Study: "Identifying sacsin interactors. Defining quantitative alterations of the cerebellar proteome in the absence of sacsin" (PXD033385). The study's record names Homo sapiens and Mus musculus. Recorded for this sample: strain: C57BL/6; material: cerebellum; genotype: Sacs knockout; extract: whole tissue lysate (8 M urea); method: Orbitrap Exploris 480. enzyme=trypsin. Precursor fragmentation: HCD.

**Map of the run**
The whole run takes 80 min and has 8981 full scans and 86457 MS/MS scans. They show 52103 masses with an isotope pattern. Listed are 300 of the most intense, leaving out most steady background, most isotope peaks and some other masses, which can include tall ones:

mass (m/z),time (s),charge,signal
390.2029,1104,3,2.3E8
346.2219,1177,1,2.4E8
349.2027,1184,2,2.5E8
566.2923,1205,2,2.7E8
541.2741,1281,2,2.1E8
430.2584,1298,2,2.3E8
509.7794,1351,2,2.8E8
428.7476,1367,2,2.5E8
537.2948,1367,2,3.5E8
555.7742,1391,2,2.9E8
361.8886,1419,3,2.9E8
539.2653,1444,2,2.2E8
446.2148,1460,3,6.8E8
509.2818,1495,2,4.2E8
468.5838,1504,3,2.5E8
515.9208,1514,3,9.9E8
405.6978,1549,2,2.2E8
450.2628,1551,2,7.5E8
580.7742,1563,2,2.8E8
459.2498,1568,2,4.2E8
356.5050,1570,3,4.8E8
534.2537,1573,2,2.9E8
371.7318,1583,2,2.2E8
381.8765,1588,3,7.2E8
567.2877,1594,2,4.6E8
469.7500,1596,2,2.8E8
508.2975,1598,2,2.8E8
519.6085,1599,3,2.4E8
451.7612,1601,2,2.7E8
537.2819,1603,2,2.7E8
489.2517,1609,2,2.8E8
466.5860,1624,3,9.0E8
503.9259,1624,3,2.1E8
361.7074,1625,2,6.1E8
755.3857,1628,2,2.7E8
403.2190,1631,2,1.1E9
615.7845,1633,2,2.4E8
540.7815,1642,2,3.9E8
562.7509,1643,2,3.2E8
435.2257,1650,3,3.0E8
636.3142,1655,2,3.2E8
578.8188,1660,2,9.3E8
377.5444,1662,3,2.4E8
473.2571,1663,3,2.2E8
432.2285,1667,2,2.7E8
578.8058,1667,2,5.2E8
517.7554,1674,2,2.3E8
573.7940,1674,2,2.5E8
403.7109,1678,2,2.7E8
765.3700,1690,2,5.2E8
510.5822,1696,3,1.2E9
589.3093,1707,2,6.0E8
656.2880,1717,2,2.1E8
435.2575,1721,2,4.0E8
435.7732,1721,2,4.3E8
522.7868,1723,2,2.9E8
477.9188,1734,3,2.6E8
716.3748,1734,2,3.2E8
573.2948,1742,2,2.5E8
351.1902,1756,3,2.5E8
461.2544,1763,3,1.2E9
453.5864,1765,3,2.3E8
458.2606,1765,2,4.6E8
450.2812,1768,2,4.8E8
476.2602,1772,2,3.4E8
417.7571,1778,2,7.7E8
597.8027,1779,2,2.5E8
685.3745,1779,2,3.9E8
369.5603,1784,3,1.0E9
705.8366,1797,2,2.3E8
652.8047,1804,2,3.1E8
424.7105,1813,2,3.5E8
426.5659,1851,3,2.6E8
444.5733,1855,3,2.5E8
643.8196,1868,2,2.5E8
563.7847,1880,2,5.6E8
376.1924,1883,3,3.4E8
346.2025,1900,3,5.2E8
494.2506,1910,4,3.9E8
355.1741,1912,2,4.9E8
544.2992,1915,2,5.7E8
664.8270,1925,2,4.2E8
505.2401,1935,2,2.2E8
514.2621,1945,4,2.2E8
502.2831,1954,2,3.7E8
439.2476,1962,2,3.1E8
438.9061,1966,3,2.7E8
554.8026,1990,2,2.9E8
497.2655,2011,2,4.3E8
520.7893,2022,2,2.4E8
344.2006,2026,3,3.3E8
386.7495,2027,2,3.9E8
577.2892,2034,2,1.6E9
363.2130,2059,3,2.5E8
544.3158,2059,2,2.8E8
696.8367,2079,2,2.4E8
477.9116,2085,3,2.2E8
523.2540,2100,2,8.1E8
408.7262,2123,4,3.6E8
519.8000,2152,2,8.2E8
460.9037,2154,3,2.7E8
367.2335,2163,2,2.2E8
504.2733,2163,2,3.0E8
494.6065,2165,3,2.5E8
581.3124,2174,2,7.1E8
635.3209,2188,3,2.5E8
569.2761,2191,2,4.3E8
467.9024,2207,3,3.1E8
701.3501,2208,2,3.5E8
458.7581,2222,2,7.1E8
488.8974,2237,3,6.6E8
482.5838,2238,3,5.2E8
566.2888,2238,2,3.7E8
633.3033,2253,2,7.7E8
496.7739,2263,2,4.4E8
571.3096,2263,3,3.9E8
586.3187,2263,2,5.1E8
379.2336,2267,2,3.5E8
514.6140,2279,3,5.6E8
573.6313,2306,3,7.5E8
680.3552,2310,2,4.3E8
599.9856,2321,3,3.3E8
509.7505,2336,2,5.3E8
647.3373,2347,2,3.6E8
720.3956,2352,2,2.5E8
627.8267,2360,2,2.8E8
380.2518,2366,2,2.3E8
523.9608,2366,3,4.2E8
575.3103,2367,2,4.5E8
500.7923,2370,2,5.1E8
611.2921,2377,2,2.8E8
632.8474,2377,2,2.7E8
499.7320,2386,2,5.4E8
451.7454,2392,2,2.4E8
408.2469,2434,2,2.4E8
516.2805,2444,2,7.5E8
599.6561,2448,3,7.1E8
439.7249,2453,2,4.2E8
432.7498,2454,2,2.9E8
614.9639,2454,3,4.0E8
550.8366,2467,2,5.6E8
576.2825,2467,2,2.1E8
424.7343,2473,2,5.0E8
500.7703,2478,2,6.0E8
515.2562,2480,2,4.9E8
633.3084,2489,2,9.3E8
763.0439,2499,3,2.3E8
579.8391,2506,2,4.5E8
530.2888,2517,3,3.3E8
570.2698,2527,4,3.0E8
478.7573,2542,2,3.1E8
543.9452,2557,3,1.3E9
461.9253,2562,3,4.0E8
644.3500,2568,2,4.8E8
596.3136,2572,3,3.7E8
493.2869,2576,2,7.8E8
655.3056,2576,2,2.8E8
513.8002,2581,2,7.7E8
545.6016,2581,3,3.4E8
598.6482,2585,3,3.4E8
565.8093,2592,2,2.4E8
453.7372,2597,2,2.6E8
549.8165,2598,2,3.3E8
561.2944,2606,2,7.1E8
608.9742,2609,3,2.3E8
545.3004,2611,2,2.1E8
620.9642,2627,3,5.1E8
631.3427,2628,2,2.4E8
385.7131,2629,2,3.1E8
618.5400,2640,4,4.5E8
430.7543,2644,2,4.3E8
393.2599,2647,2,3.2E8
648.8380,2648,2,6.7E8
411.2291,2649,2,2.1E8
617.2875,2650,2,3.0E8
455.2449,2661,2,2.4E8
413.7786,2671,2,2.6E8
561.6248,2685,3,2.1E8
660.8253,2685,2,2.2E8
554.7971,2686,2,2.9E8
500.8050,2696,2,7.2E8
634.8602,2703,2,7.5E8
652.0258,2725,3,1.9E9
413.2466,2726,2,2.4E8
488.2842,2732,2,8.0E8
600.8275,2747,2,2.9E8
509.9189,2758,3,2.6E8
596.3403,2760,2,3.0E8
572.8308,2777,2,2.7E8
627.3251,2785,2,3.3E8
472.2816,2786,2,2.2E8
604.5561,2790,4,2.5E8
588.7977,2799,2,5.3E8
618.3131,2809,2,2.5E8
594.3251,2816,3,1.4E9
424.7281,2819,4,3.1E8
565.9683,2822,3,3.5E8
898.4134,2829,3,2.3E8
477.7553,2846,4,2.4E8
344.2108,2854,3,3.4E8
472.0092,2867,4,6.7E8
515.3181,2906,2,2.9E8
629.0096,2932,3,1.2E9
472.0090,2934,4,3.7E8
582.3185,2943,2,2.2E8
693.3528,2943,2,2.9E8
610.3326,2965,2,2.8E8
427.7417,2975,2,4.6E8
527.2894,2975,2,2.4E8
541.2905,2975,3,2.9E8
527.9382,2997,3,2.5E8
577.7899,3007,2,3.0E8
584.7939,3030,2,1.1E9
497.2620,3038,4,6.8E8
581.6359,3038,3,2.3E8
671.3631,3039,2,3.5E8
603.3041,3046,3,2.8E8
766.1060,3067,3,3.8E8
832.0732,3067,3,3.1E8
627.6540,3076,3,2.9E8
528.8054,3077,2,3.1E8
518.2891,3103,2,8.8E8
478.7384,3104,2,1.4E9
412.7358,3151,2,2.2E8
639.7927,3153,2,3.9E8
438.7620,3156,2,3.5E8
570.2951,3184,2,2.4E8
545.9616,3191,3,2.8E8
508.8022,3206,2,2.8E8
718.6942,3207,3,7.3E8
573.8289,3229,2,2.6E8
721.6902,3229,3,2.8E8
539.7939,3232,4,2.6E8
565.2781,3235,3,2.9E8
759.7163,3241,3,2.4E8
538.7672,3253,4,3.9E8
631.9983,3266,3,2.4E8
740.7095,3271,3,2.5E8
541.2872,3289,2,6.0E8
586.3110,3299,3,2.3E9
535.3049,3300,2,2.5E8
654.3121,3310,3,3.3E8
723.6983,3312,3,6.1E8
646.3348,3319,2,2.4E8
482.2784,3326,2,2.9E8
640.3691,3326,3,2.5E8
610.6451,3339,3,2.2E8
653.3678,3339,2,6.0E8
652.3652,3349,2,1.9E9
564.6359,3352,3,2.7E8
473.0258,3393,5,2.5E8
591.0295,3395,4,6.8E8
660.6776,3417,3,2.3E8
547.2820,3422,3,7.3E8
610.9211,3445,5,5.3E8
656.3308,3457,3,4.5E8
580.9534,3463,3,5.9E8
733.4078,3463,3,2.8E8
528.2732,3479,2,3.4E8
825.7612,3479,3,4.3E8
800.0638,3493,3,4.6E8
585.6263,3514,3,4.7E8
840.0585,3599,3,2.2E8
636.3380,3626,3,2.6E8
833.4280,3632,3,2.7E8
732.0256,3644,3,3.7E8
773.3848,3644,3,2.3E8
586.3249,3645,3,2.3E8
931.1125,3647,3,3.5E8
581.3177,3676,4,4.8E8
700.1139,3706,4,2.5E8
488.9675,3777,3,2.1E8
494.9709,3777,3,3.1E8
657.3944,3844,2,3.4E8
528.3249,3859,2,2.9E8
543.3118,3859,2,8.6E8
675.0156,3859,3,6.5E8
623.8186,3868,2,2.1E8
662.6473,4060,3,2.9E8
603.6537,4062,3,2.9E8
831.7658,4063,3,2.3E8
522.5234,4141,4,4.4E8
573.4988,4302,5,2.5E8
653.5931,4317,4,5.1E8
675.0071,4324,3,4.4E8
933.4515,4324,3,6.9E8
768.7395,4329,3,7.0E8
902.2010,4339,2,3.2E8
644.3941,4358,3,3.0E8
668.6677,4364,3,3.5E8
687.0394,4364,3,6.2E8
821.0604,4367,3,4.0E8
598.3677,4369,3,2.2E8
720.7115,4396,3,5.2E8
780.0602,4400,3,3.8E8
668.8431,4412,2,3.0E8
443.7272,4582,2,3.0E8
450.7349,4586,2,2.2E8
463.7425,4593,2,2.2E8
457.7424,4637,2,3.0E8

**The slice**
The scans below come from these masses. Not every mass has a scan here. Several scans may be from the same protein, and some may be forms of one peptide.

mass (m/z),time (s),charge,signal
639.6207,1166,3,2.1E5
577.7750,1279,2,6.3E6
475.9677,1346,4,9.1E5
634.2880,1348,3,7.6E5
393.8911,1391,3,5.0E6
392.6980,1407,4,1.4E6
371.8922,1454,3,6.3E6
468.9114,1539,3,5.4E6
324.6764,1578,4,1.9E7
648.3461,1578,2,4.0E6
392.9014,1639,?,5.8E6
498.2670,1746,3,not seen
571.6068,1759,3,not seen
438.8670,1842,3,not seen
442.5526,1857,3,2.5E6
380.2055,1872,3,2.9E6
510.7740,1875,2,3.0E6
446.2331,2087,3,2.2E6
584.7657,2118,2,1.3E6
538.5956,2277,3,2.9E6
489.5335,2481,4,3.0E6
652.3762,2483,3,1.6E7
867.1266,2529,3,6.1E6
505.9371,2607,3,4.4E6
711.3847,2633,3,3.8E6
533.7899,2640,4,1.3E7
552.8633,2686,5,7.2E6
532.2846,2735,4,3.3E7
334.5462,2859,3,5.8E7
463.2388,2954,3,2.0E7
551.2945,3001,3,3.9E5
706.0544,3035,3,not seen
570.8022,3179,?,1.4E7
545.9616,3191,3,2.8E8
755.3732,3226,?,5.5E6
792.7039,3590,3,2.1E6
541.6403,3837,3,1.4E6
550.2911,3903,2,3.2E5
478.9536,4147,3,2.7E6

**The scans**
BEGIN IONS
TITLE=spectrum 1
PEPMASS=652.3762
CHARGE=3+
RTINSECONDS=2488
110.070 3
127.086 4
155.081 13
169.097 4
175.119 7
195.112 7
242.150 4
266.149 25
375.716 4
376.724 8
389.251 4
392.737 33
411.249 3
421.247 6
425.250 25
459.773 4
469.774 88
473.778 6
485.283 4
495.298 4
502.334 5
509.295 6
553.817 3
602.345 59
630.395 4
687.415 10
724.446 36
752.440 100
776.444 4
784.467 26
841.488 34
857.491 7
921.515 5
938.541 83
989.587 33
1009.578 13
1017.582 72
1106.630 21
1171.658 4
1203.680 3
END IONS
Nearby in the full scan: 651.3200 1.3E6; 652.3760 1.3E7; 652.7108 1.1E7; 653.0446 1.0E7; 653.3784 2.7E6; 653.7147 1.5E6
Top hit: LQSRPAVPPAPGPGQLTLR [0.99]
Assignments:
mz,ion
127.086,int. PG-CO
155.081,int. PG
169.097,int. PA
175.119,y(1)
195.112,int. PP
242.150,b(2)
266.149,int. PPA
376.724,b(7)^2+
389.251,y(3)
392.737,y(7)^2+
421.247,y(8)^2+
425.250,b(8)^2+
469.774,y(9)^2+
473.778,b(9)^2+
485.283,b(4)
502.334,y(4)
509.295,b(10)^2+
553.817,y(11)^2+
602.345,y(12)^2+
630.395,y(5)
687.415,y(6)
724.446,a(7)
752.440,b(7)
784.467,y(7)
841.488,y(8)
857.491,y(17)^2+
921.515,y(18)^2+
938.541,y(9)
989.587,a(10)
1009.578,y(10)
1017.582,b(10)
1106.630,y(11)
1171.658,b(12)
1203.680,y(12)

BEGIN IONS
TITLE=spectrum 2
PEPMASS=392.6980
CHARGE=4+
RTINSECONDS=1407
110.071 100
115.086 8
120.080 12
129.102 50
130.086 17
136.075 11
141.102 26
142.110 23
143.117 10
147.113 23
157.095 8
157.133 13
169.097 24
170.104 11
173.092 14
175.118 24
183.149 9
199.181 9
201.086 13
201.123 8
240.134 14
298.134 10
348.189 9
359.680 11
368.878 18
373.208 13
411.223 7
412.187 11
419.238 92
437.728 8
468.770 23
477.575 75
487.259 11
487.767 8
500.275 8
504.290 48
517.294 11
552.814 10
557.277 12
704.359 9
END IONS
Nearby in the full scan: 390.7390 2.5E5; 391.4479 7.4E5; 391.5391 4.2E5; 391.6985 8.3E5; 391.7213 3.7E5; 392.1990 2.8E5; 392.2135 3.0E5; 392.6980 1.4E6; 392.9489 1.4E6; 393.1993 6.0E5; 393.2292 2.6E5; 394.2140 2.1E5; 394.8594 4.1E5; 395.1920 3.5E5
Top hit: HGERDVEVERWR [0.99]
Assignments:
mz,ion
110.071,imm. H
175.118,y(1)
298.134,b(5)^2+
373.208,y(5)^2+
412.187,b(7)^2+
437.728,y(6)^2+
477.575,y(11)^3+
487.259,y(7)^2+
500.275,y(3)-NH3
517.294,y(3)

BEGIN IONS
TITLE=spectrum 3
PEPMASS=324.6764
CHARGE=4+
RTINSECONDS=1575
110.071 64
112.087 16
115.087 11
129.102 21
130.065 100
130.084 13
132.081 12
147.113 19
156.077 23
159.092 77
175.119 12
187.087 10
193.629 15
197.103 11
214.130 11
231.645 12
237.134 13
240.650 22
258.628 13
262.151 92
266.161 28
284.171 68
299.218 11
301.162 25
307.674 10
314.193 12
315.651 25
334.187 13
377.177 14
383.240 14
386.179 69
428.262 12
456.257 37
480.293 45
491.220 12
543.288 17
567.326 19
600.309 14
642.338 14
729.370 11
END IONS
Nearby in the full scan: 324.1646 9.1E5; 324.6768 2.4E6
Top hit: SGRLEWSPVHK [0.99]
Assignments:
mz,ion
110.071,imm. H
112.087,imm. R-NH3
129.102,y(1)-H2O
130.084,y(1)-NH3
147.113,y(1)
159.092,imm. W
240.650,y(4)^2+
266.161,y(2)-H2O
284.171,y(2)
301.162,b(3)
334.187,int. PVH
383.240,y(3)
456.257,int. GRLE
480.293,y(4)
543.288,b(5)
567.326,y(5)
729.370,b(6)

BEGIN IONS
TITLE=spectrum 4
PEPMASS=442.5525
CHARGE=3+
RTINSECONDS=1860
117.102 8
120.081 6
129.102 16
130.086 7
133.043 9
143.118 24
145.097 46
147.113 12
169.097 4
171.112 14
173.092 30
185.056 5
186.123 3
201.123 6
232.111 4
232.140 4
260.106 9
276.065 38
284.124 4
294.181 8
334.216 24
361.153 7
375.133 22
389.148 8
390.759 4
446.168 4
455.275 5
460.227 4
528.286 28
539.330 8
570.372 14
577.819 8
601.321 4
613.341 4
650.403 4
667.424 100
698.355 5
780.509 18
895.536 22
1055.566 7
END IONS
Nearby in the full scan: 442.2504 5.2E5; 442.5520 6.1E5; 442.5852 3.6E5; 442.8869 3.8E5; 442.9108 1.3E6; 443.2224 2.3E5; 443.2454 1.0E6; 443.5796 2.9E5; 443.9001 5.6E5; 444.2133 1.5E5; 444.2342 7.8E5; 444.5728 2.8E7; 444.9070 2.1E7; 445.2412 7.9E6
Top hit: QEMGKLETDFK [0.90]
Assignments:
mz,ion
120.081,imm. F
129.102,y(1)-H2O
130.086,y(1)-NH3
147.113,y(1)
294.181,y(2)
361.153,a(3)
389.148,b(3)
446.168,b(4)
Likely also present: VAVC(+57.02)DIPPRGLK, charge 3, m/z 442.25; its peaks: b(2) 171.112, y(5) 570.372, y(6) 667.424, y(7) 780.509, y(8) 895.536, y(9) 1055.566

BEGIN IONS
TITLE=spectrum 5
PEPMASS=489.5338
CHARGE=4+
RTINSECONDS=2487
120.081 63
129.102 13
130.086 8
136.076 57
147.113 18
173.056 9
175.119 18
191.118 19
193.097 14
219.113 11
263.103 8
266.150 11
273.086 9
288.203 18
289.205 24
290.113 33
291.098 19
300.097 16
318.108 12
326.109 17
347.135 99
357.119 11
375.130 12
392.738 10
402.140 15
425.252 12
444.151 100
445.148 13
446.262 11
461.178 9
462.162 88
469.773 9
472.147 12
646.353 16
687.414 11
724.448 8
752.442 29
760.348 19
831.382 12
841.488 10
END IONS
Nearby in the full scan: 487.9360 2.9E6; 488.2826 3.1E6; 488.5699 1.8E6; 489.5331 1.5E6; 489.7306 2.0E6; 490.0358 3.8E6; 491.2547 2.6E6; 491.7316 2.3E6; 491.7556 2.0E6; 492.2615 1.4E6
Same neutral mass as scan 1, in a different charge state and at about the same time. Recurring here: that scan's b(7), b(8)^2+, y(1), y(6), y(7)^2+, y(8) and y(9)^2+.
Top hit: LQSRPAVPPAPGPGQLTLR [0.90]
Assignments:
mz,ion
175.119,y(1)
288.203,y(2)
392.738,y(7)^2+
425.252,b(8)^2+
469.773,y(9)^2+
687.414,y(6)
724.448,a(7)
752.442,b(7)
841.488,y(8)

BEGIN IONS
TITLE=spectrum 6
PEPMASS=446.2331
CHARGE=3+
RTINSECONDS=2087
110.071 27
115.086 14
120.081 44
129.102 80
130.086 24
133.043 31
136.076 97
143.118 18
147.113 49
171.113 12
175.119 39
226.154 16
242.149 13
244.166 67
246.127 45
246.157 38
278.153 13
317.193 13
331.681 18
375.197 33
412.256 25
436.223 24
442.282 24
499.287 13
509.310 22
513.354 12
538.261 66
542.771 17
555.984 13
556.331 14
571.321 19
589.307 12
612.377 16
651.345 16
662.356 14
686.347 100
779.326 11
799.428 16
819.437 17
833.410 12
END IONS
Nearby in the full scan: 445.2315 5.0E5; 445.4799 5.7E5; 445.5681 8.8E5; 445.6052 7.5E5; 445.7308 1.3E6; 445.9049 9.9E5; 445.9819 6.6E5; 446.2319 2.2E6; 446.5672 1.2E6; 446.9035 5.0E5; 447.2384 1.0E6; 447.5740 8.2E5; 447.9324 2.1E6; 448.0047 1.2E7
Top hit: RLTAEDLYEAR [0.99]
Assignments:
mz,ion
136.076,imm. Y
175.119,y(1)
246.157,y(2)
375.197,y(3)
442.282,b(4)
538.261,y(4)
571.321,b(5)
651.345,y(5)
686.347,b(6)
799.428,b(7)

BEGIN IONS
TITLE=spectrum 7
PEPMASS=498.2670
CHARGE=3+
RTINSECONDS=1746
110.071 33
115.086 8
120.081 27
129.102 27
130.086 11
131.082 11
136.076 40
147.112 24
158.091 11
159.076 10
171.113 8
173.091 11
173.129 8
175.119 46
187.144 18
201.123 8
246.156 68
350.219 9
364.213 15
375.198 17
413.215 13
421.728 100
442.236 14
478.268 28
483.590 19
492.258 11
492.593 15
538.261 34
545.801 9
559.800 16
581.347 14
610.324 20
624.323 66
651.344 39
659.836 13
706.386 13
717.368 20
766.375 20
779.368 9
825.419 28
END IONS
Against scan 6, the neutral mass is about 156.10 Da heavier. Shared peaks include that scan's y(1), y(2), y(3), y(4) and y(5).
Top hit: RRLTAEDLYEAR [0.99]
Assignments:
mz,ion
136.076,imm. Y
158.091,y(1)-NH3
173.091,int. TA
175.119,y(1)
246.156,y(2)
364.213,b(6)^2+
375.198,y(3)
413.215,b(7)-NH3^2+
421.728,b(7)^2+
478.268,b(8)^2+
492.258,parent-H2O^3+
492.593,parent-NH3^3+
538.261,y(4)
559.800,b(9)^2+
581.347,b(5)-NH3
624.323,b(10)^2+
651.344,y(5)
659.836,b(11)^2+
766.375,y(6)
825.419,b(7)-NH3

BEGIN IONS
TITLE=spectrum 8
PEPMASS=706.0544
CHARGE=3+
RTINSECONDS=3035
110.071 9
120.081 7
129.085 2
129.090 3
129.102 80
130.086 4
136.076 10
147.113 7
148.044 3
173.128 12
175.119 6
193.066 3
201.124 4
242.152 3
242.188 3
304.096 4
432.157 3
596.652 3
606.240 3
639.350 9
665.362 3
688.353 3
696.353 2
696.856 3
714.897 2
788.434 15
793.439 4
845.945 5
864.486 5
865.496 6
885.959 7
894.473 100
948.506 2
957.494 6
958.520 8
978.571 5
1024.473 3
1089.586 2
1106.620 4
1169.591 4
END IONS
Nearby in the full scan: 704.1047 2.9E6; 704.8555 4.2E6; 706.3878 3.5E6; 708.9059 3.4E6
Top hit: SLKPDFVLIRQHAFSMAR [0.90]
Assignments:
mz,ion
110.071,imm. H
120.081,imm. F
173.128,a(2)
175.119,y(1)
201.124,b(2)
242.188,int. LK
596.652,y(15)^3+
639.350,y(16)^3+
665.362,y(11)^2+
714.897,y(12)^2+
788.434,y(13)^2+
845.945,y(14)^2+
885.959,y(15)-NH3^2+
894.473,y(15)^2+
958.520,y(16)^2+

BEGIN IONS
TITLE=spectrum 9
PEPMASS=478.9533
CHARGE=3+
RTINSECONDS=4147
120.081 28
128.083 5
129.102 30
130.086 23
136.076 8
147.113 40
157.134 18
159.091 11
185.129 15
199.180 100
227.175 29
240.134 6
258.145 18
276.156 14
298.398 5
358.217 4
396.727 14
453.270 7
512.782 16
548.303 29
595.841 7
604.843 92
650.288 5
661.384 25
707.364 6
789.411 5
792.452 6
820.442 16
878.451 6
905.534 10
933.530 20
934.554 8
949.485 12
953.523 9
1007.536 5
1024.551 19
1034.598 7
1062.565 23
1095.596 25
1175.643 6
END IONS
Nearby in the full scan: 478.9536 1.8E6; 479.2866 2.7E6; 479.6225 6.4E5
Top hit: IILAAFRNFLEK [0.99]
Assignments:
mz,ion
120.081,imm. F
129.102,y(1)-H2O
130.086,y(1)-NH3
147.113,y(1)
157.134,int. LA-CO
185.129,int. LA
199.180,a(2)
227.175,b(2)
258.145,y(2)-H2O
276.156,y(2)
512.782,y(8)^2+
548.303,y(9)^2+
595.841,y(10)-H2O^2+
604.843,y(10)^2+
661.384,y(11)^2+
953.523,y(7)
1007.536,y(8)-NH3
1024.551,y(8)
1095.596,y(9)

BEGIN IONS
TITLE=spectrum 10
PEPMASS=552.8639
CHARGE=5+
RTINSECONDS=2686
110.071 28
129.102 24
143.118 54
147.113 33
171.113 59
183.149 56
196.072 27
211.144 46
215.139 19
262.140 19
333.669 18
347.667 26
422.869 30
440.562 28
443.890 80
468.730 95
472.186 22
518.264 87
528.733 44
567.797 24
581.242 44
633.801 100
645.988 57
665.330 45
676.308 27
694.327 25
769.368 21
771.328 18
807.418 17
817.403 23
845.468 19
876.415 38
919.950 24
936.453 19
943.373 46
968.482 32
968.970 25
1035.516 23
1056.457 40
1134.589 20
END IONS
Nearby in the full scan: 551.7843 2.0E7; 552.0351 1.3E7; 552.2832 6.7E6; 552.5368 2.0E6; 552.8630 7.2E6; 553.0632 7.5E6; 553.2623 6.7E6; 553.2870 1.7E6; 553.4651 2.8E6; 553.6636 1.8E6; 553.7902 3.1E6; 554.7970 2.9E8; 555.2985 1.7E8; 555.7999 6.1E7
Top hit: DGRDHIIEVVGS(-18.01)SM(+15.99)PLIGDHQDEDK [0.45]; else DGRDHIIEVVGSS(-18.01)M(+15.99)PLIGDHQDEDK [0.45]
Too few site-determining ions to place the modification firmly.
Assignments for the first candidate:
mz,ion
110.071,imm. H
129.102,y(1)-H2O
143.118,int. IG-CO
147.113,y(1)
171.113,int. IG
183.149,int. PL-CO
211.144,int. PL
262.140,y(2)
347.667,b(6)^2+
422.869,y(11)^3+
468.730,b(8)^2+
472.186,y(8)^2+
518.264,b(9)^2+
528.733,y(9)^2+
567.797,b(10)^2+
581.242,b(5)
633.801,y(11)^2+
665.330,b(13)-H2O^2+
676.308,b(6)-H2O
694.327,b(6)
771.328,y(6)
936.453,b(8)
943.373,y(8)
1035.516,b(9)
1056.457,y(9)
1134.589,b(10)

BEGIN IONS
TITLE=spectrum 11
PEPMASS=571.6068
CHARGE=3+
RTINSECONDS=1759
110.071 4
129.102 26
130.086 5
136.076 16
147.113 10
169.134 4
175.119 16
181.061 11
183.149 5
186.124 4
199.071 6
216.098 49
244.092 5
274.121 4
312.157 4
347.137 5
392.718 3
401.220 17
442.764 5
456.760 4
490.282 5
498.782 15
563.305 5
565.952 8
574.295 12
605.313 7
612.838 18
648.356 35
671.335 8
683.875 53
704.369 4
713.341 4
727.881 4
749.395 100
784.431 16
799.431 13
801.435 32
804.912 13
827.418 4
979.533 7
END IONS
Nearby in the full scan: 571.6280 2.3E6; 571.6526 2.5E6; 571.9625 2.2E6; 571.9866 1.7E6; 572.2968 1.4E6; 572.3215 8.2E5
Top hit: SSSVGSSSSYPISSAGPR [0.60]; else none of these [0.40]
Assignments:
mz,ion
136.076,imm. Y
175.119,y(1)
244.092,b(3)-H2O
392.718,y(8)^2+
574.295,y(6)
784.431,y(8)
Likely also present: KIDQEGKIPVDTLEK, charge 3, m/z 571.65; its peaks: y(1) 147.113, y(5) 605.313, b(6) 671.335, b(7) 799.431, y(7) 801.435

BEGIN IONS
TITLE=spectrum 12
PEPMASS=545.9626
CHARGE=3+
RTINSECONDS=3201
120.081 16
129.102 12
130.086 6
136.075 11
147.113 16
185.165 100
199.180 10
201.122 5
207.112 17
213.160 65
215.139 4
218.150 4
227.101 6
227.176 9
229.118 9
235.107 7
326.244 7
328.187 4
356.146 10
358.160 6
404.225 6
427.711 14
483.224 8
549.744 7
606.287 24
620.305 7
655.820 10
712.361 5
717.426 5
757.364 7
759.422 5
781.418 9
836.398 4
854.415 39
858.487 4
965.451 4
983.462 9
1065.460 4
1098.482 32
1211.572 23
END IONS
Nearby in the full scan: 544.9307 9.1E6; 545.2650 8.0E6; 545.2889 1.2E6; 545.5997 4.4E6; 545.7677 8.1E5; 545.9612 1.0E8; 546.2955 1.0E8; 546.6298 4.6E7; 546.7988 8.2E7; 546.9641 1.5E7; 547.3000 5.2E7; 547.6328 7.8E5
Top hit: VLLVIDEPHTDWAK [0.99]
Assignments:
mz,ion
129.102,y(1)-H2O
130.086,y(1)-NH3
147.113,y(1)
185.165,a(2)
199.180,int. LL-CO
201.122,y(2)-NH3
213.160,b(2)
218.150,y(2)
227.101,int. EP
227.176,int. LL
229.118,int. ID
326.244,b(3)
328.187,int. VID
358.160,int. IDE
404.225,y(3)
427.711,y(7)^2+
483.224,y(8)-H2O^2+
549.744,y(9)^2+
606.287,y(10)^2+
620.305,y(5)
655.820,y(11)^2+
712.361,y(12)^2+
757.364,y(6)
836.398,y(7)-H2O
854.415,y(7)
965.451,y(8)-H2O
983.462,y(8)
1098.482,y(9)
1211.572,y(10)

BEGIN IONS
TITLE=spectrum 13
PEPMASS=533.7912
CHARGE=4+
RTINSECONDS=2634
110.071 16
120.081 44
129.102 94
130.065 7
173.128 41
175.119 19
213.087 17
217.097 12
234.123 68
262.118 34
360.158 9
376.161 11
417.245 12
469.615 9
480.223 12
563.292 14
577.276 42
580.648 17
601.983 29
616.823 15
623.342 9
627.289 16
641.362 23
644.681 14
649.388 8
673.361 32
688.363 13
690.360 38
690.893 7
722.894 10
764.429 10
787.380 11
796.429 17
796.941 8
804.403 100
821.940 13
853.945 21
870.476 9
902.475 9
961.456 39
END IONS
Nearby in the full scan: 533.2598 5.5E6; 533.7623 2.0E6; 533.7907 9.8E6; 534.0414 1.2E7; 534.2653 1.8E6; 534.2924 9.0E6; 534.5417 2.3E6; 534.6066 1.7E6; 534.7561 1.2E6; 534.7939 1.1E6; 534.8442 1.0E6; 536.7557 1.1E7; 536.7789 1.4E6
Against scan 8, this peptide measures about 15.99 Da heavier. The peaks in common include scan 8's y(1). Shifted by that mass, divided by the ion's charge: that scan's y(11)^2+ to 673.361, y(12)^2+ to 722.894, y(13)^2+ to 796.429, y(14)^2+ to 853.945, y(15)^2+ to 902.475.
Top hit: SLKPDFVLIRQHAFSM(+15.99)AR [0.99]
Assignments:
mz,ion
110.071,imm. H
120.081,imm. F
173.128,a(2)
175.119,y(1)
360.158,int. PDF
376.161,y(3)-NH3
480.223,y(4)
563.292,y(5)-CH4SO
580.648,b(15)^3+
601.983,y(15)^3+
616.823,y(10)^2+
627.289,y(5)
641.362,y(11)-CH4SO^2+
644.681,y(16)^3+
649.388,b(11)^2+
673.361,y(11)^2+
688.363,b(6)
690.893,y(12)-CH4SO^2+
722.894,y(12)^2+
764.429,y(13)-CH4SO^2+
796.429,y(13)^2+
821.940,y(14)-CH4SO^2+
853.945,y(14)^2+
870.476,b(15)^2+
902.475,y(15)^2+
Likely also present: NFNIC(+57.02)LER, charge 2, m/z 533.26; its peaks: b(2) 262.118, y(3) 417.245, y(4) 577.276, y(5) 690.360, y(6) 804.403

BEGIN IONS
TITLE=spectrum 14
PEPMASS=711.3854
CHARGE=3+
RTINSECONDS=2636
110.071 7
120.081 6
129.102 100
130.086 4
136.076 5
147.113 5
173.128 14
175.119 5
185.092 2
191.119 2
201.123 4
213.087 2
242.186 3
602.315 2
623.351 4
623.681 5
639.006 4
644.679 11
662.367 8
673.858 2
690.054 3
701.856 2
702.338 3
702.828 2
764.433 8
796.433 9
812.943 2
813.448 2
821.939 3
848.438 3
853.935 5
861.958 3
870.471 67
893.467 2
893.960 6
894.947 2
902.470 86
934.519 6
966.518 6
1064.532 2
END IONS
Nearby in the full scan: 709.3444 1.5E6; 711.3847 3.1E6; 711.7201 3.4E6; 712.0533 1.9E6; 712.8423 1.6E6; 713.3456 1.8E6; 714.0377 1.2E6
Same neutral mass as scan 13, at another charge and at about the same time. Recurring here: that scan's b(15)^2+, y(1), y(13)^2+, y(14)^2+, y(15)^2+ and y(16)^3+.
Top hit: SLKPDFVLIRQHAFSM(+15.99)AR [0.90]
Assignments:
mz,ion
110.071,imm. H
120.081,imm. F
173.128,a(2)
175.119,y(1)
185.092,int. PD-CO
201.123,b(2)
213.087,int. PD
242.186,int. LK
644.679,y(16)^3+
690.054,parent-CH4SO^3+
764.433,y(13)-CH4SO^2+
796.433,y(13)^2+
821.939,y(14)-CH4SO^2+
853.935,y(14)^2+
861.958,b(15)-NH3^2+
870.471,b(15)^2+
893.467,y(15)-H2O^2+
893.960,y(15)-NH3^2+
902.470,y(15)^2+
934.519,y(16)-CH4SO^2+
966.518,y(16)^2+

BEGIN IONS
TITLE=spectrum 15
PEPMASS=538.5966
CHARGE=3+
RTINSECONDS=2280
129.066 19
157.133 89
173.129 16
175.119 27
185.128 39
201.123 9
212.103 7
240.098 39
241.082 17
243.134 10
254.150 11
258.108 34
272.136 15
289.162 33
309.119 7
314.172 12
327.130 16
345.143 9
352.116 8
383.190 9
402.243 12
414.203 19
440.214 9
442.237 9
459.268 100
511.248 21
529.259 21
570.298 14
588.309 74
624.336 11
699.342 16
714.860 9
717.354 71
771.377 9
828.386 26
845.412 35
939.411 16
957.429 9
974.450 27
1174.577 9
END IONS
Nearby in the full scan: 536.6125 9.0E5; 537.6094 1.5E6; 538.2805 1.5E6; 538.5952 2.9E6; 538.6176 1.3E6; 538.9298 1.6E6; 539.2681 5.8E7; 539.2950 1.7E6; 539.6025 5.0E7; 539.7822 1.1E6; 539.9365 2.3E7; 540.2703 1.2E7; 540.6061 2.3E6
Top hit: unidentified

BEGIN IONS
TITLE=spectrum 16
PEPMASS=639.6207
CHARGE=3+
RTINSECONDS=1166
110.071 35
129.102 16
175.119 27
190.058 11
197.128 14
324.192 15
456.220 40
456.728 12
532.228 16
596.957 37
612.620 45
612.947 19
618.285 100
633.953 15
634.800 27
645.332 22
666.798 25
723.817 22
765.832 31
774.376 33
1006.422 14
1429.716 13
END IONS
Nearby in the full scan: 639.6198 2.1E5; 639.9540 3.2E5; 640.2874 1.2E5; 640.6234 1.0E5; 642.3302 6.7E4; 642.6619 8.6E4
Top hit: (-17.03)-QLVM(+15.99)NHM(+15.99)HHEDQQVR [0.99]
Assignments:
mz,ion
110.071,imm. H
175.119,y(1)
197.128,a(2)
324.192,b(3)
456.220,y(7)^2+
618.285,parent-CH4SO^3+
634.800,y(10)-CH4SO^2+
645.332,y(5)
666.798,y(10)^2+
723.817,y(11)^2+
774.376,y(6)
1006.422,b(8)

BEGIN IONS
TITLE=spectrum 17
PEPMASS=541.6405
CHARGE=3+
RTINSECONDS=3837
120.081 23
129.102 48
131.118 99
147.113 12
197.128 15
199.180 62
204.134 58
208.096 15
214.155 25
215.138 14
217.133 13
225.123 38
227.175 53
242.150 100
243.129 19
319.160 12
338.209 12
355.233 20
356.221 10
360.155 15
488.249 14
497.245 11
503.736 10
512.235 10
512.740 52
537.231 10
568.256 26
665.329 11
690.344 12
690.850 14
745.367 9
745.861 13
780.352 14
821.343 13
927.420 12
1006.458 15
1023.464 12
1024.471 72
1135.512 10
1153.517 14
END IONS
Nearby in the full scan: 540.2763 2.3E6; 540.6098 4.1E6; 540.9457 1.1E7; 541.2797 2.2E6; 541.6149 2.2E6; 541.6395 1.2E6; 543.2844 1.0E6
Top hit: no peptide assigned

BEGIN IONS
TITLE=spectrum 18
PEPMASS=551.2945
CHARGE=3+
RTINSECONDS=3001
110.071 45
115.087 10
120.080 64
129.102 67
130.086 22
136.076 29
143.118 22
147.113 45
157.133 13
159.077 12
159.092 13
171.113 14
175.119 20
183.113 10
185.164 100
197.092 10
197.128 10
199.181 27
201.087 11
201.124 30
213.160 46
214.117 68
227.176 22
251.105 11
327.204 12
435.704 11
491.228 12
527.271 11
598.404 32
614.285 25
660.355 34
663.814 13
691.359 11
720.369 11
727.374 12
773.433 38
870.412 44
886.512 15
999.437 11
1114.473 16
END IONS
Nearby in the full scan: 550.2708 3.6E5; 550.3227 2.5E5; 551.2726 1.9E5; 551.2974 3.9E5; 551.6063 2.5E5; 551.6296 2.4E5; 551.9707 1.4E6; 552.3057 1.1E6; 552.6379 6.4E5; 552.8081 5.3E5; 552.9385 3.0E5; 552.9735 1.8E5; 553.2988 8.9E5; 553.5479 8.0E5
Top hit: VLLVIDEPHTDW(+15.99)AK [0.50]; else VLLVIDEPH(+15.99)TDWAK [0.15]; else VLLVIDEP(+15.99)HTDWAK [0.10]; else none of these [0.25]
Too few site-determining ions to place the modification firmly.
Assignments for the first candidate:
mz,ion
110.071,imm. H
129.102,y(1)-H2O
130.086,y(1)-NH3
147.113,y(1)
159.092,imm. W
185.164,a(2)
199.181,int. LL-CO
201.124,y(2)-NH3
213.160,b(2)
227.176,int. LL
435.704,y(7)^2+
491.228,y(8)-H2O^2+
614.285,y(10)^2+
663.814,y(11)^2+
720.369,y(12)^2+
870.412,y(7)
999.437,y(8)
1114.473,y(9)

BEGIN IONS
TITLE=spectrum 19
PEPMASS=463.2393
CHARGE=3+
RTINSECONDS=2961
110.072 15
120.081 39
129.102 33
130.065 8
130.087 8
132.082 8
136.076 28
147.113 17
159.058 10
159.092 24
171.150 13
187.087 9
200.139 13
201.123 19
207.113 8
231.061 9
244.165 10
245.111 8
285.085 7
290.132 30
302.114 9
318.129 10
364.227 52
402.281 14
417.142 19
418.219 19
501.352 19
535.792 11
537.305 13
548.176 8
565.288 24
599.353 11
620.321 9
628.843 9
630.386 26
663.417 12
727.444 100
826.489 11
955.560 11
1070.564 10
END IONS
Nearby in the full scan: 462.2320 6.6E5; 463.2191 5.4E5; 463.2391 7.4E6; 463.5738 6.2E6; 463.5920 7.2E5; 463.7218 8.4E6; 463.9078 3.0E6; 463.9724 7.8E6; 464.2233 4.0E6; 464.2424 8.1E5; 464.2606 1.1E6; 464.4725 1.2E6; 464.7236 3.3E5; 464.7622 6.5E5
Top hit: MWDDLPEVVRK [0.99]
Assignments:
mz,ion
129.102,y(1)-H2O
130.087,y(1)-NH3
147.113,y(1)
159.092,imm. W
231.061,int. DD
290.132,a(2)
302.114,int. WD
318.129,b(2)
364.227,y(6)^2+
402.281,y(3)
417.142,int. WDD
501.352,y(4)
535.792,y(9)^2+
548.176,b(4)
620.321,y(10)-NH3^2+
628.843,y(10)^2+
630.386,y(5)
727.444,y(6)
955.560,y(8)
1070.564,y(9)

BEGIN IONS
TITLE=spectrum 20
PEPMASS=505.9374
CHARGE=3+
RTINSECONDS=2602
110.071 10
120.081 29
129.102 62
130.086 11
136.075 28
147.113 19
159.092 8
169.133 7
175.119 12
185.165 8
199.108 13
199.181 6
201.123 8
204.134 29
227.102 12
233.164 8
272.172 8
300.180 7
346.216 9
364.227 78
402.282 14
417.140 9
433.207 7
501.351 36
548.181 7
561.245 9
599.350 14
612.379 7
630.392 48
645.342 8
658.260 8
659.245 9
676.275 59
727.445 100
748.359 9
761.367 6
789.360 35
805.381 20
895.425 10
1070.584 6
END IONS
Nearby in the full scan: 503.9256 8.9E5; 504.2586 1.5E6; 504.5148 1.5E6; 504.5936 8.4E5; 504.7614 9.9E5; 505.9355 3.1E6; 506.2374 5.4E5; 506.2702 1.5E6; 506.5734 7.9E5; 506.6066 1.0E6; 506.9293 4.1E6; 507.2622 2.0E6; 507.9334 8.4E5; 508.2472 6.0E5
Against scan 19, the neutral mass is about 128.09 Da heavier. Recurring here: that scan's y(1), y(3), y(4), y(5), y(6), y(6)^2+ and y(9). Shifted by that mass: that scan's b(4) to 676.275 (b(5) here).
Top hit: KMWDDLPEVVRK [0.99]
Assignments:
mz,ion
129.102,y(1)-H2O
130.086,y(1)-NH3
147.113,y(1)
159.092,imm. W
199.108,int. PE-CO
227.102,int. PE
364.227,y(6)^2+
402.282,y(3)
417.140,int. WDD
501.351,y(4)
548.181,int. MWDD
561.245,b(4)
612.379,y(5)-H2O
630.392,y(5)
658.260,b(5)-H2O
659.245,b(5)-NH3
676.275,b(5)
727.445,y(6)
761.367,a(6)
789.360,b(6)
1070.584,y(9)

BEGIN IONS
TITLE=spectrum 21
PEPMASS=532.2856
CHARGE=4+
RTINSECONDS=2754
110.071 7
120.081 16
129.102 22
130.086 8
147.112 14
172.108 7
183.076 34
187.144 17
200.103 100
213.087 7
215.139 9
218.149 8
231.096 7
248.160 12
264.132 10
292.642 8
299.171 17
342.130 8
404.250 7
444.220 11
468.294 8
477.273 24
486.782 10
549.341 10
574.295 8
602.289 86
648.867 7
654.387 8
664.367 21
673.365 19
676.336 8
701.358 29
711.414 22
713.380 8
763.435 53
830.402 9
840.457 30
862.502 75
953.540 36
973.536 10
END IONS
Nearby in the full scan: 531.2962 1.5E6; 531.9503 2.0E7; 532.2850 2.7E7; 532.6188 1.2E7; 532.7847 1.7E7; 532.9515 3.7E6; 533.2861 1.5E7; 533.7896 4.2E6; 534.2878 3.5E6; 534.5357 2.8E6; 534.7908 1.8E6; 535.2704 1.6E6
Top hit: RTGETGVEETILEGHLGVTK [0.90]
Assignments:
mz,ion
110.071,imm. H
129.102,y(1)-H2O
130.086,y(1)-NH3
147.112,y(1)
187.144,int. TI-CO
213.087,int. ET-H2O
215.139,int. TI
231.096,int. ET
248.160,y(2)
264.132,b(5)-H2O^2+
292.642,b(6)-H2O^2+
404.250,y(4)
444.220,b(4)
477.273,y(9)^2+
574.295,a(6)
602.289,b(6)
648.867,y(12)^2+
654.387,y(6)
673.365,a(7)
701.358,b(7)
711.414,y(7)
713.380,y(13)^2+
830.402,b(8)
840.457,y(8)
953.540,y(9)
Likely also present: AQVVDAFLAK, charge 2, m/z 531.30; its peaks: b(2) 200.103, y(2) 218.149, b(3) 299.171, y(5) 549.341, y(6) 664.367, y(7) 763.435, y(8) 862.502

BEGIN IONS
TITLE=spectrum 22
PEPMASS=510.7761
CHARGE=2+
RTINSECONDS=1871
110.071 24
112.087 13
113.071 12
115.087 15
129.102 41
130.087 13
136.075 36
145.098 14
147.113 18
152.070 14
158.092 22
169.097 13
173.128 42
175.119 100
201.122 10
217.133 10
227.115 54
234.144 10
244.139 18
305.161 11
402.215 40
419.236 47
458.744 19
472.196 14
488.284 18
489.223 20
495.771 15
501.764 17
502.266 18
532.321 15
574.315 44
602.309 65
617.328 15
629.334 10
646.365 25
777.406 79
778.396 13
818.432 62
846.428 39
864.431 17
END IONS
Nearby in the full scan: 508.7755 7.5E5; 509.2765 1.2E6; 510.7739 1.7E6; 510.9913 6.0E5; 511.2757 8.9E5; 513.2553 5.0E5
Top hit: SRMNIPFR [0.99]
Assignments:
mz,ion
112.087,imm. R-NH3
158.092,y(1)-NH3
175.119,y(1)
227.115,b(2)-NH3
244.139,b(2)
305.161,y(2)-NH3
402.215,y(3)-NH3
419.236,y(3)
458.744,y(7)-NH3^2+
472.196,b(4)-NH3
489.223,b(4)
501.764,parent-H2O^2+
502.266,parent-H2O^2+ 13C
532.321,y(4)
574.315,a(5)
602.309,b(5)
629.334,y(5)-NH3
646.365,y(5)
777.406,y(6)
818.432,a(7)
846.428,b(7)

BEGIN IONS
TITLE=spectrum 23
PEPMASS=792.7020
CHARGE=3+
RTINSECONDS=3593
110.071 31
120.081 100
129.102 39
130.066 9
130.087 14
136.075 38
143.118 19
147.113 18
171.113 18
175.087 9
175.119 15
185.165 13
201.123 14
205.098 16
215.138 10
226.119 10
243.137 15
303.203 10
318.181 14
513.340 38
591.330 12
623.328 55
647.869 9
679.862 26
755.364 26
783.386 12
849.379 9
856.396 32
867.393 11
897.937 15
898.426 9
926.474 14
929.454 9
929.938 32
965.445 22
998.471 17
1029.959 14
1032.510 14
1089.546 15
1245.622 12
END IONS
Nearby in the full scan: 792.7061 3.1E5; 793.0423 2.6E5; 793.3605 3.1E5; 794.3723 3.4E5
Top hit: FGIEAFSDC(+47.98)LRYEM(+15.99)HPLGVK [0.80]; else FGIEAFSDC(+47.98)LRYEMH(+15.99)PLGVK [0.10]
Too few site-determining ions to place the modification firmly.
Assignments for the first candidate:
mz,ion
110.071,imm. H
120.081,imm. F
129.102,y(1)-H2O
130.087,y(1)-NH3
136.075,imm. Y
143.118,int. GI-CO
147.113,y(1)
171.113,int. GI
205.098,b(2)
303.203,y(3)
318.181,b(3)
513.340,y(5)
591.330,y(10)-CH4SO^2+
623.328,y(10)^2+
647.869,y(11)-CH4SO^2+
679.862,y(11)^2+
755.364,y(12)^2+
849.379,b(8)-H2O
856.396,y(14)^2+
867.393,b(8)
926.474,y(8)
929.938,y(15)^2+
965.445,y(16)^2+
1029.959,y(17)^2+
1089.546,y(9)
1245.622,y(10)

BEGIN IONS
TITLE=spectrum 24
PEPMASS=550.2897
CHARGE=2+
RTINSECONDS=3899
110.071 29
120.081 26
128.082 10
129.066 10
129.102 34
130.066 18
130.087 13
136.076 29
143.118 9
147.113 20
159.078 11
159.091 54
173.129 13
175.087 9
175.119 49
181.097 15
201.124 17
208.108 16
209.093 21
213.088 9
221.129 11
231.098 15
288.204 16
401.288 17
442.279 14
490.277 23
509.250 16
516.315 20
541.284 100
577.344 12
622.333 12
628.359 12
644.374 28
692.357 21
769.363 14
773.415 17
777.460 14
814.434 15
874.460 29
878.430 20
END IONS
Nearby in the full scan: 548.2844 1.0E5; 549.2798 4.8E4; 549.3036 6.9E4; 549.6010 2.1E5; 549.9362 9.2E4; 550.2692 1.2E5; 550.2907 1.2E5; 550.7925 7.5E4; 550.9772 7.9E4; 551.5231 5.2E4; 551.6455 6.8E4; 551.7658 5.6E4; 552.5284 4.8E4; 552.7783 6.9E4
Top hit: QPTEQDILR [0.99]
Assignments:
mz,ion
175.119,y(1)
208.108,b(2)-H2O
209.093,b(2)-NH3
288.204,y(2)
401.288,y(3)
516.315,y(4)
541.284,parent-H2O^2+
644.374,y(5)
773.415,y(6)
874.460,y(7)

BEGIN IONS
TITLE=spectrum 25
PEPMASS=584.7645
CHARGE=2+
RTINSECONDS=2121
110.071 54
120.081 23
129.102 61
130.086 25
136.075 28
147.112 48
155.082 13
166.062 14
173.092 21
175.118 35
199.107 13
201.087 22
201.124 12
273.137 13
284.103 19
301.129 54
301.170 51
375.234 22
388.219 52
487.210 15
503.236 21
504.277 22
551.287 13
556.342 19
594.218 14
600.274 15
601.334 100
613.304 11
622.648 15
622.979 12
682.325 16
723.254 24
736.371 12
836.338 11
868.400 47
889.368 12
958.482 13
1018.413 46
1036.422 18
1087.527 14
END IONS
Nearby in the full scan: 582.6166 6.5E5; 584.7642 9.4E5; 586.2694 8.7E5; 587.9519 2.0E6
Top hit: YHWMYPGSK [0.99]
Assignments:
mz,ion
110.071,imm. H
129.102,y(1)-H2O
130.086,y(1)-NH3
136.075,imm. Y
147.112,y(1)
273.137,a(2)
301.129,b(2)
388.219,y(4)
487.210,b(3)
503.236,y(8)^2+
551.287,y(5)
682.325,y(6)
868.400,y(7)

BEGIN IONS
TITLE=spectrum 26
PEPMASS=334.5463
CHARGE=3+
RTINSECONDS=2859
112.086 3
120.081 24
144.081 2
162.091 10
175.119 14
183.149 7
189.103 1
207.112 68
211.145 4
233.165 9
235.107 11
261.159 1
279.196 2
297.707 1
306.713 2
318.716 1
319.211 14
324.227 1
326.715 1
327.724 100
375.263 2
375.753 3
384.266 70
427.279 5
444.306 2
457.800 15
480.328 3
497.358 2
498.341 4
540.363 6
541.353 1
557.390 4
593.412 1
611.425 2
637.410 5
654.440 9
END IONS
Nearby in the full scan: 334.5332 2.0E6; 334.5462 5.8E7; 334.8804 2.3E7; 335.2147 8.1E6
Top hit: SFLPLLRR [0.70]; else SFLPLIRR [0.30]
I/L variants: identical fragment masses.
Assignments for the first candidate:
mz,ion
112.086,imm. R-NH3
120.081,imm. F
175.119,y(1)
183.149,int. LP-CO
207.112,a(2)
211.145,int. LP
233.165,int. FL-CO
235.107,b(2)
261.159,int. FL
279.196,y(4)^2+
319.211,y(5)-NH3^2+
324.227,int. LPL
327.724,y(5)^2+
375.753,y(6)-NH3^2+
384.266,y(6)^2+
427.279,y(3)-NH3
444.306,y(3)
457.800,y(7)^2+
480.328,int. PLLR
540.363,y(4)-NH3
557.390,y(4)
637.410,y(5)-NH3
654.440,y(5)

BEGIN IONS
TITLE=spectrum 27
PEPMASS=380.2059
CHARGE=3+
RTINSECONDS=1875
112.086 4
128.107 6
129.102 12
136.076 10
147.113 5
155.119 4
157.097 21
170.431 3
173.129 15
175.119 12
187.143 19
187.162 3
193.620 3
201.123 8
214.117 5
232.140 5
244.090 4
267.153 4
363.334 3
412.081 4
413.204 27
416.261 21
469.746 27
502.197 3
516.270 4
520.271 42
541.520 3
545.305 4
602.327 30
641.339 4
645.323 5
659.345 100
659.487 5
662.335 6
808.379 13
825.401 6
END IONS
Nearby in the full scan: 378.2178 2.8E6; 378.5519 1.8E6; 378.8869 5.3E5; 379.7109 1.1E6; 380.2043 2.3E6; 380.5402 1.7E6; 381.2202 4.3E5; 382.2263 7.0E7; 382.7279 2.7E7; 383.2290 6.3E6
Top hit: VTIYEAMRR [0.99]
Assignments:
mz,ion
112.086,imm. R-NH3
136.076,imm. Y
173.129,a(2)
175.119,y(1)
201.123,b(2)
267.153,y(4)^2+
413.204,y(6)^2+
469.746,y(7)^2+
516.270,y(4)-NH3
520.271,y(8)^2+
662.335,y(5)
825.401,y(6)

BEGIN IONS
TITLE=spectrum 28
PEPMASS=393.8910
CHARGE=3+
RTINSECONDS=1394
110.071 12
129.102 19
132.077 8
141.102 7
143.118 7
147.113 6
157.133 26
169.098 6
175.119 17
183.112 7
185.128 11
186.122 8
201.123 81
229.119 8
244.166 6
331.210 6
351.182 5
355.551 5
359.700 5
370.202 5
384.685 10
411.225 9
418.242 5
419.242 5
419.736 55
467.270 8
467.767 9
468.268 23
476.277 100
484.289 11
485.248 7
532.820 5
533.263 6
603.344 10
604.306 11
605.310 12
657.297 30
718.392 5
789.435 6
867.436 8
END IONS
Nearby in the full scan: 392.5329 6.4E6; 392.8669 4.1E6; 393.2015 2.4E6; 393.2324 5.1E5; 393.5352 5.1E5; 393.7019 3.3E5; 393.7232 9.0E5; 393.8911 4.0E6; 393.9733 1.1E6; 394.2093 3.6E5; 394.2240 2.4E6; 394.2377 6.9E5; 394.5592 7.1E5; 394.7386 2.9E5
Top hit: DLIVRDHGVR [0.99]
Assignments:
mz,ion
110.071,imm. H
175.119,y(1)
201.123,a(2)
229.119,b(2)
331.210,y(3)
355.551,y(9)^3+
370.202,y(6)^2+
411.225,y(7)-NH3^2+
419.736,y(7)^2+
467.270,y(8)-H2O^2+
467.767,y(8)-NH3^2+
468.268,y(4)
476.277,y(8)^2+
484.289,int. IVRD
532.820,y(9)^2+

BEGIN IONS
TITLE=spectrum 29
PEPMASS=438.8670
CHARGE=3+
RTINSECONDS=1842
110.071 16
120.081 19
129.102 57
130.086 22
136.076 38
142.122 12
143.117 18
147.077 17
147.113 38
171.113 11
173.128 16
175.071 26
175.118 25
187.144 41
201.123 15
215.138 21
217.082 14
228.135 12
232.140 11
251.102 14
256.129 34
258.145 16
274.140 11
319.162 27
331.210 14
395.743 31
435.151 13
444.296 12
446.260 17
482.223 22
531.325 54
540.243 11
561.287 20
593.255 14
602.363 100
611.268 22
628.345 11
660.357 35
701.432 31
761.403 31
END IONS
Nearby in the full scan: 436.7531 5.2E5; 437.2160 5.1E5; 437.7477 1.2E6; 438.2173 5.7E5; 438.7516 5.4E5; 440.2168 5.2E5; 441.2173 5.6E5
Top hit: AM(+15.99)DTLGVEYGDK [0.90]
Assignments:
mz,ion
129.102,y(1)-H2O
130.086,y(1)-NH3
136.076,imm. Y
147.113,y(1)
319.162,y(3)
435.151,b(4)
482.223,y(4)
540.243,y(10)-NH3^2+
593.255,y(5)-H2O
611.268,y(5)
Likely also present: LTVDGLEK, charge 2, m/z 437.75; its peaks: b(2) 215.138, y(4) 446.260, y(5) 561.287, y(6) 660.357, y(7) 761.403

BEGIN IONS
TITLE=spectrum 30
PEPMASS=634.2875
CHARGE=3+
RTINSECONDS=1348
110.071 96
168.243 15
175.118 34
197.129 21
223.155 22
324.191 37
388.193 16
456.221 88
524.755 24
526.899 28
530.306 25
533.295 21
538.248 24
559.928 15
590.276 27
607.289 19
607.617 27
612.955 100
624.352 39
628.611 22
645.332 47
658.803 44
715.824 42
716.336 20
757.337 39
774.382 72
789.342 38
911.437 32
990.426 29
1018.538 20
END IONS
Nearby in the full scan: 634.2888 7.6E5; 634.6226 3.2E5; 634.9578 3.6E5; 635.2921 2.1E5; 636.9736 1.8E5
Against scan 16, the neutral mass is about 16.00 Da lighter. Shared peaks include scan 16's b(3), y(1), y(5), y(6) and y(7)^2+. Shifted by that mass, divided by the ion's charge: that scan's b(8) to 990.426, y(10)^2+ to 658.803, y(11)^2+ to 715.824.
Top hit: (-17.03)-QLVM(+15.99)NHMHHEDQQVR [0.99]
Assignments:
mz,ion
110.071,imm. H
175.118,y(1)
197.129,a(2)
324.191,b(3)
456.221,y(7)^2+
524.755,y(8)^2+
530.306,y(4)
590.276,y(9)^2+
612.955,parent-CH4SO^3+
628.611,parent-NH3^3+
645.332,y(5)
658.803,y(10)^2+
715.824,y(11)^2+
757.337,y(6)-NH3
774.382,y(6)
789.342,y(12)^2+
911.437,y(7)
990.426,b(8)

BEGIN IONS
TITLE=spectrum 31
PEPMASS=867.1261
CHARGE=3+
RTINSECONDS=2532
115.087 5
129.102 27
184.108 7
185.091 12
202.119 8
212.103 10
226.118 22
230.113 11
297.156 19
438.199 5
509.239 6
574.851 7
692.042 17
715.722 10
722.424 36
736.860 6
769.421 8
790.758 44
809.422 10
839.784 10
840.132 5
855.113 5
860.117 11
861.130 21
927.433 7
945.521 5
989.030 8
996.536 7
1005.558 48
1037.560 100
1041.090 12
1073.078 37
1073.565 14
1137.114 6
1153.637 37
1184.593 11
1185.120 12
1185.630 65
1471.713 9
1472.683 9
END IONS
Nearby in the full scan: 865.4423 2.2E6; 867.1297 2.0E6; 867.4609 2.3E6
Top hit: QTPQAPSGLM(+15.99)EPPTPVTPVVQRPR [0.90]
Assignments:
mz,ion
185.091,int. PS
202.119,a(2)
212.103,b(2)-H2O
226.118,int. PQ
230.113,b(2)
297.156,int. PQA
438.199,b(4)-NH3
509.239,b(5)-NH3
574.851,y(10)^2+
722.424,y(13)^2+
790.758,y(22)^3+
861.130,parent-H2O^3+
945.521,y(17)^2+
989.030,y(18)^2+
1005.558,y(19)-CH4SO^2+
1037.560,y(19)^2+
1073.078,y(20)^2+
1137.114,y(21)^2+
1153.637,y(22)-CH4SO^2+
1185.630,y(22)^2+

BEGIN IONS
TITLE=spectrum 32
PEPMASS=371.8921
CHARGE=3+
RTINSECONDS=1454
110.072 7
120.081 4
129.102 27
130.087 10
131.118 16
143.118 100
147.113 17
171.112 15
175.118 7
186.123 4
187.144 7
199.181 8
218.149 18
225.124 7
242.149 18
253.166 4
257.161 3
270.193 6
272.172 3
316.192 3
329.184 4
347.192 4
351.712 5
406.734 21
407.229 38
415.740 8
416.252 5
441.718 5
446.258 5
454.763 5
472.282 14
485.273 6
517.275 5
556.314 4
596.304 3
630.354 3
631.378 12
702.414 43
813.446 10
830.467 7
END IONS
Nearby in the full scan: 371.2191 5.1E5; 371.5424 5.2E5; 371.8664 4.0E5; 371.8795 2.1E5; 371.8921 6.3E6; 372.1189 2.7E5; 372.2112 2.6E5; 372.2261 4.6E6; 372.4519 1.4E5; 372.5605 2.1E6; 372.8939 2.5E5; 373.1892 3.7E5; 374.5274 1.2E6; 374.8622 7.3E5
Top hit: GLIQAGKVEAK [0.99]
Assignments:
mz,ion
129.102,y(1)-H2O
130.087,y(1)-NH3
143.118,a(2)
147.113,y(1)
171.112,b(2)
186.123,int. GK
218.149,y(2)
242.149,int. IQ
257.161,int. AGK
316.192,y(6)^2+
329.184,y(3)-H2O
347.192,y(3)
351.712,y(7)^2+
406.734,y(8)-H2O^2+
407.229,y(8)-NH3^2+
415.740,y(8)^2+
446.258,y(4)
472.282,y(9)^2+
631.378,y(6)
702.414,y(7)
813.446,y(8)-NH3
830.467,y(8)

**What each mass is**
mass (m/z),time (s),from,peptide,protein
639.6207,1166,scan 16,(-17.03)-QLVM(+15.99)NHM(+15.99)HHEDQQVR,Atp6v1h
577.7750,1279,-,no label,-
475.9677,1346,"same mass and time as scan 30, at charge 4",(-17.03)-QLVM(+15.99)NHMHHEDQQVR,Atp6v1h
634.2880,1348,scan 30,(-17.03)-QLVM(+15.99)NHMHHEDQQVR,Atp6v1h
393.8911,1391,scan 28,DLIVRDHGVR,Plec
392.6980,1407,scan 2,HGERDVEVERWR,Plec
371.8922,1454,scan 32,GLIQAGKVEAK,Pycr3
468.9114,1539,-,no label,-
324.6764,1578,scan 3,SGRLEWSPVHK,Atp6v1h
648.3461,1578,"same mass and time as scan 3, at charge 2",SGRLEWSPVHK,Atp6v1h
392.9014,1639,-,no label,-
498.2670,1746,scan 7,RRLTAEDLYEAR,Plec
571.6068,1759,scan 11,SSSVGSSSSYPISSAGPR (uncertain),"Plec, if the peptide is right"
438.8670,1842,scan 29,AM(+15.99)DTLGVEYGDK,Gnao1
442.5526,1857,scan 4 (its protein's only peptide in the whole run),QEMGKLETDFK,Vti1a (rests on one peptide)
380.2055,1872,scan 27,VTIYEAMRR,Plec
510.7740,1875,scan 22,SRMNIPFR,Psat1
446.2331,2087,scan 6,RLTAEDLYEAR,Plec
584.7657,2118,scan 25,YHWMYPGSK,Gpm6b
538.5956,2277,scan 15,no label,-
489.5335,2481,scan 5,LQSRPAVPPAPGPGQLTLR,Vat1
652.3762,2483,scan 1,LQSRPAVPPAPGPGQLTLR,Vat1
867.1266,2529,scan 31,QTPQAPSGLM(+15.99)EPPTPVTPVVQRPR,Syn3
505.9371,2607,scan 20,KMWDDLPEVVRK,Bdh1
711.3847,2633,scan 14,SLKPDFVLIRQHAFSM(+15.99)AR,Syn1
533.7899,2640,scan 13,SLKPDFVLIRQHAFSM(+15.99)AR,Syn1
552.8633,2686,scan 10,DGRDHIIEVVGS(-18.01)SM(+15.99)PLIGDHQDEDK (site uncertain),Syn1
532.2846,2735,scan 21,RTGETGVEETILEGHLGVTK,Usp9x
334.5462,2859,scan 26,SFLPLLRR (I or L uncertain),Bdh1
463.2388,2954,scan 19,MWDDLPEVVRK,Bdh1
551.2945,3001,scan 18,VLLVIDEPHTDW(+15.99)AK (only a guess),"Syn1, if the peptide is right"
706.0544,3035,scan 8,SLKPDFVLIRQHAFSMAR,Syn1
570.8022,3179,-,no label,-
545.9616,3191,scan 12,VLLVIDEPHTDWAK,Syn1
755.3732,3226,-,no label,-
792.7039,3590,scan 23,FGIEAFSDC(+47.98)LRYEM(+15.99)HPLGVK (site uncertain),Bdh1
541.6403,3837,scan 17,no label,-
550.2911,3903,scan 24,QPTEQDILR,Gnao1
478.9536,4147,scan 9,IILAAFRNFLEK,Atp6v1h

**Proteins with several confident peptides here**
- Scans 2, 6, 7, 27 and 28: 5 peptides of Plectin (Plec, Q9QXS1). These scans cover residues 1312-1323, 2939-2948, 3513-3521 and 3789-3800 of its 4691 residues. Scan 11 may belong here too.
- Scans 3, 9, 16 and 30: 3 peptides of V-type proton ATPase subunit H (Atp6v1h, Q8BVE3). These scans cover residues 284-295, 361-371 and 435-449 of its 483 residues.
- Scans 8, 10, 12, 13 and 14: 3 peptides of Synapsin-1 (Syn1, O88935). These scans cover residues 115-128, 177-194 and 379-403 of its 706 residues. Scan 18 may belong here too.
- Scans 19, 20, 23 and 26: 4 peptides of D-beta-hydroxybutyrate dehydrogenase, mitochondrial (Bdh1, Q80XN0). These scans cover residues 178-185, 213-232 and 259-270 of its 343 residues.
- Scans 24 and 29: 2 peptides of Guanine nucleotide-binding protein G(o) subunit alpha (Gnao1, P18872). These scans cover residues 87-98 and 169-177 of its 354 residues.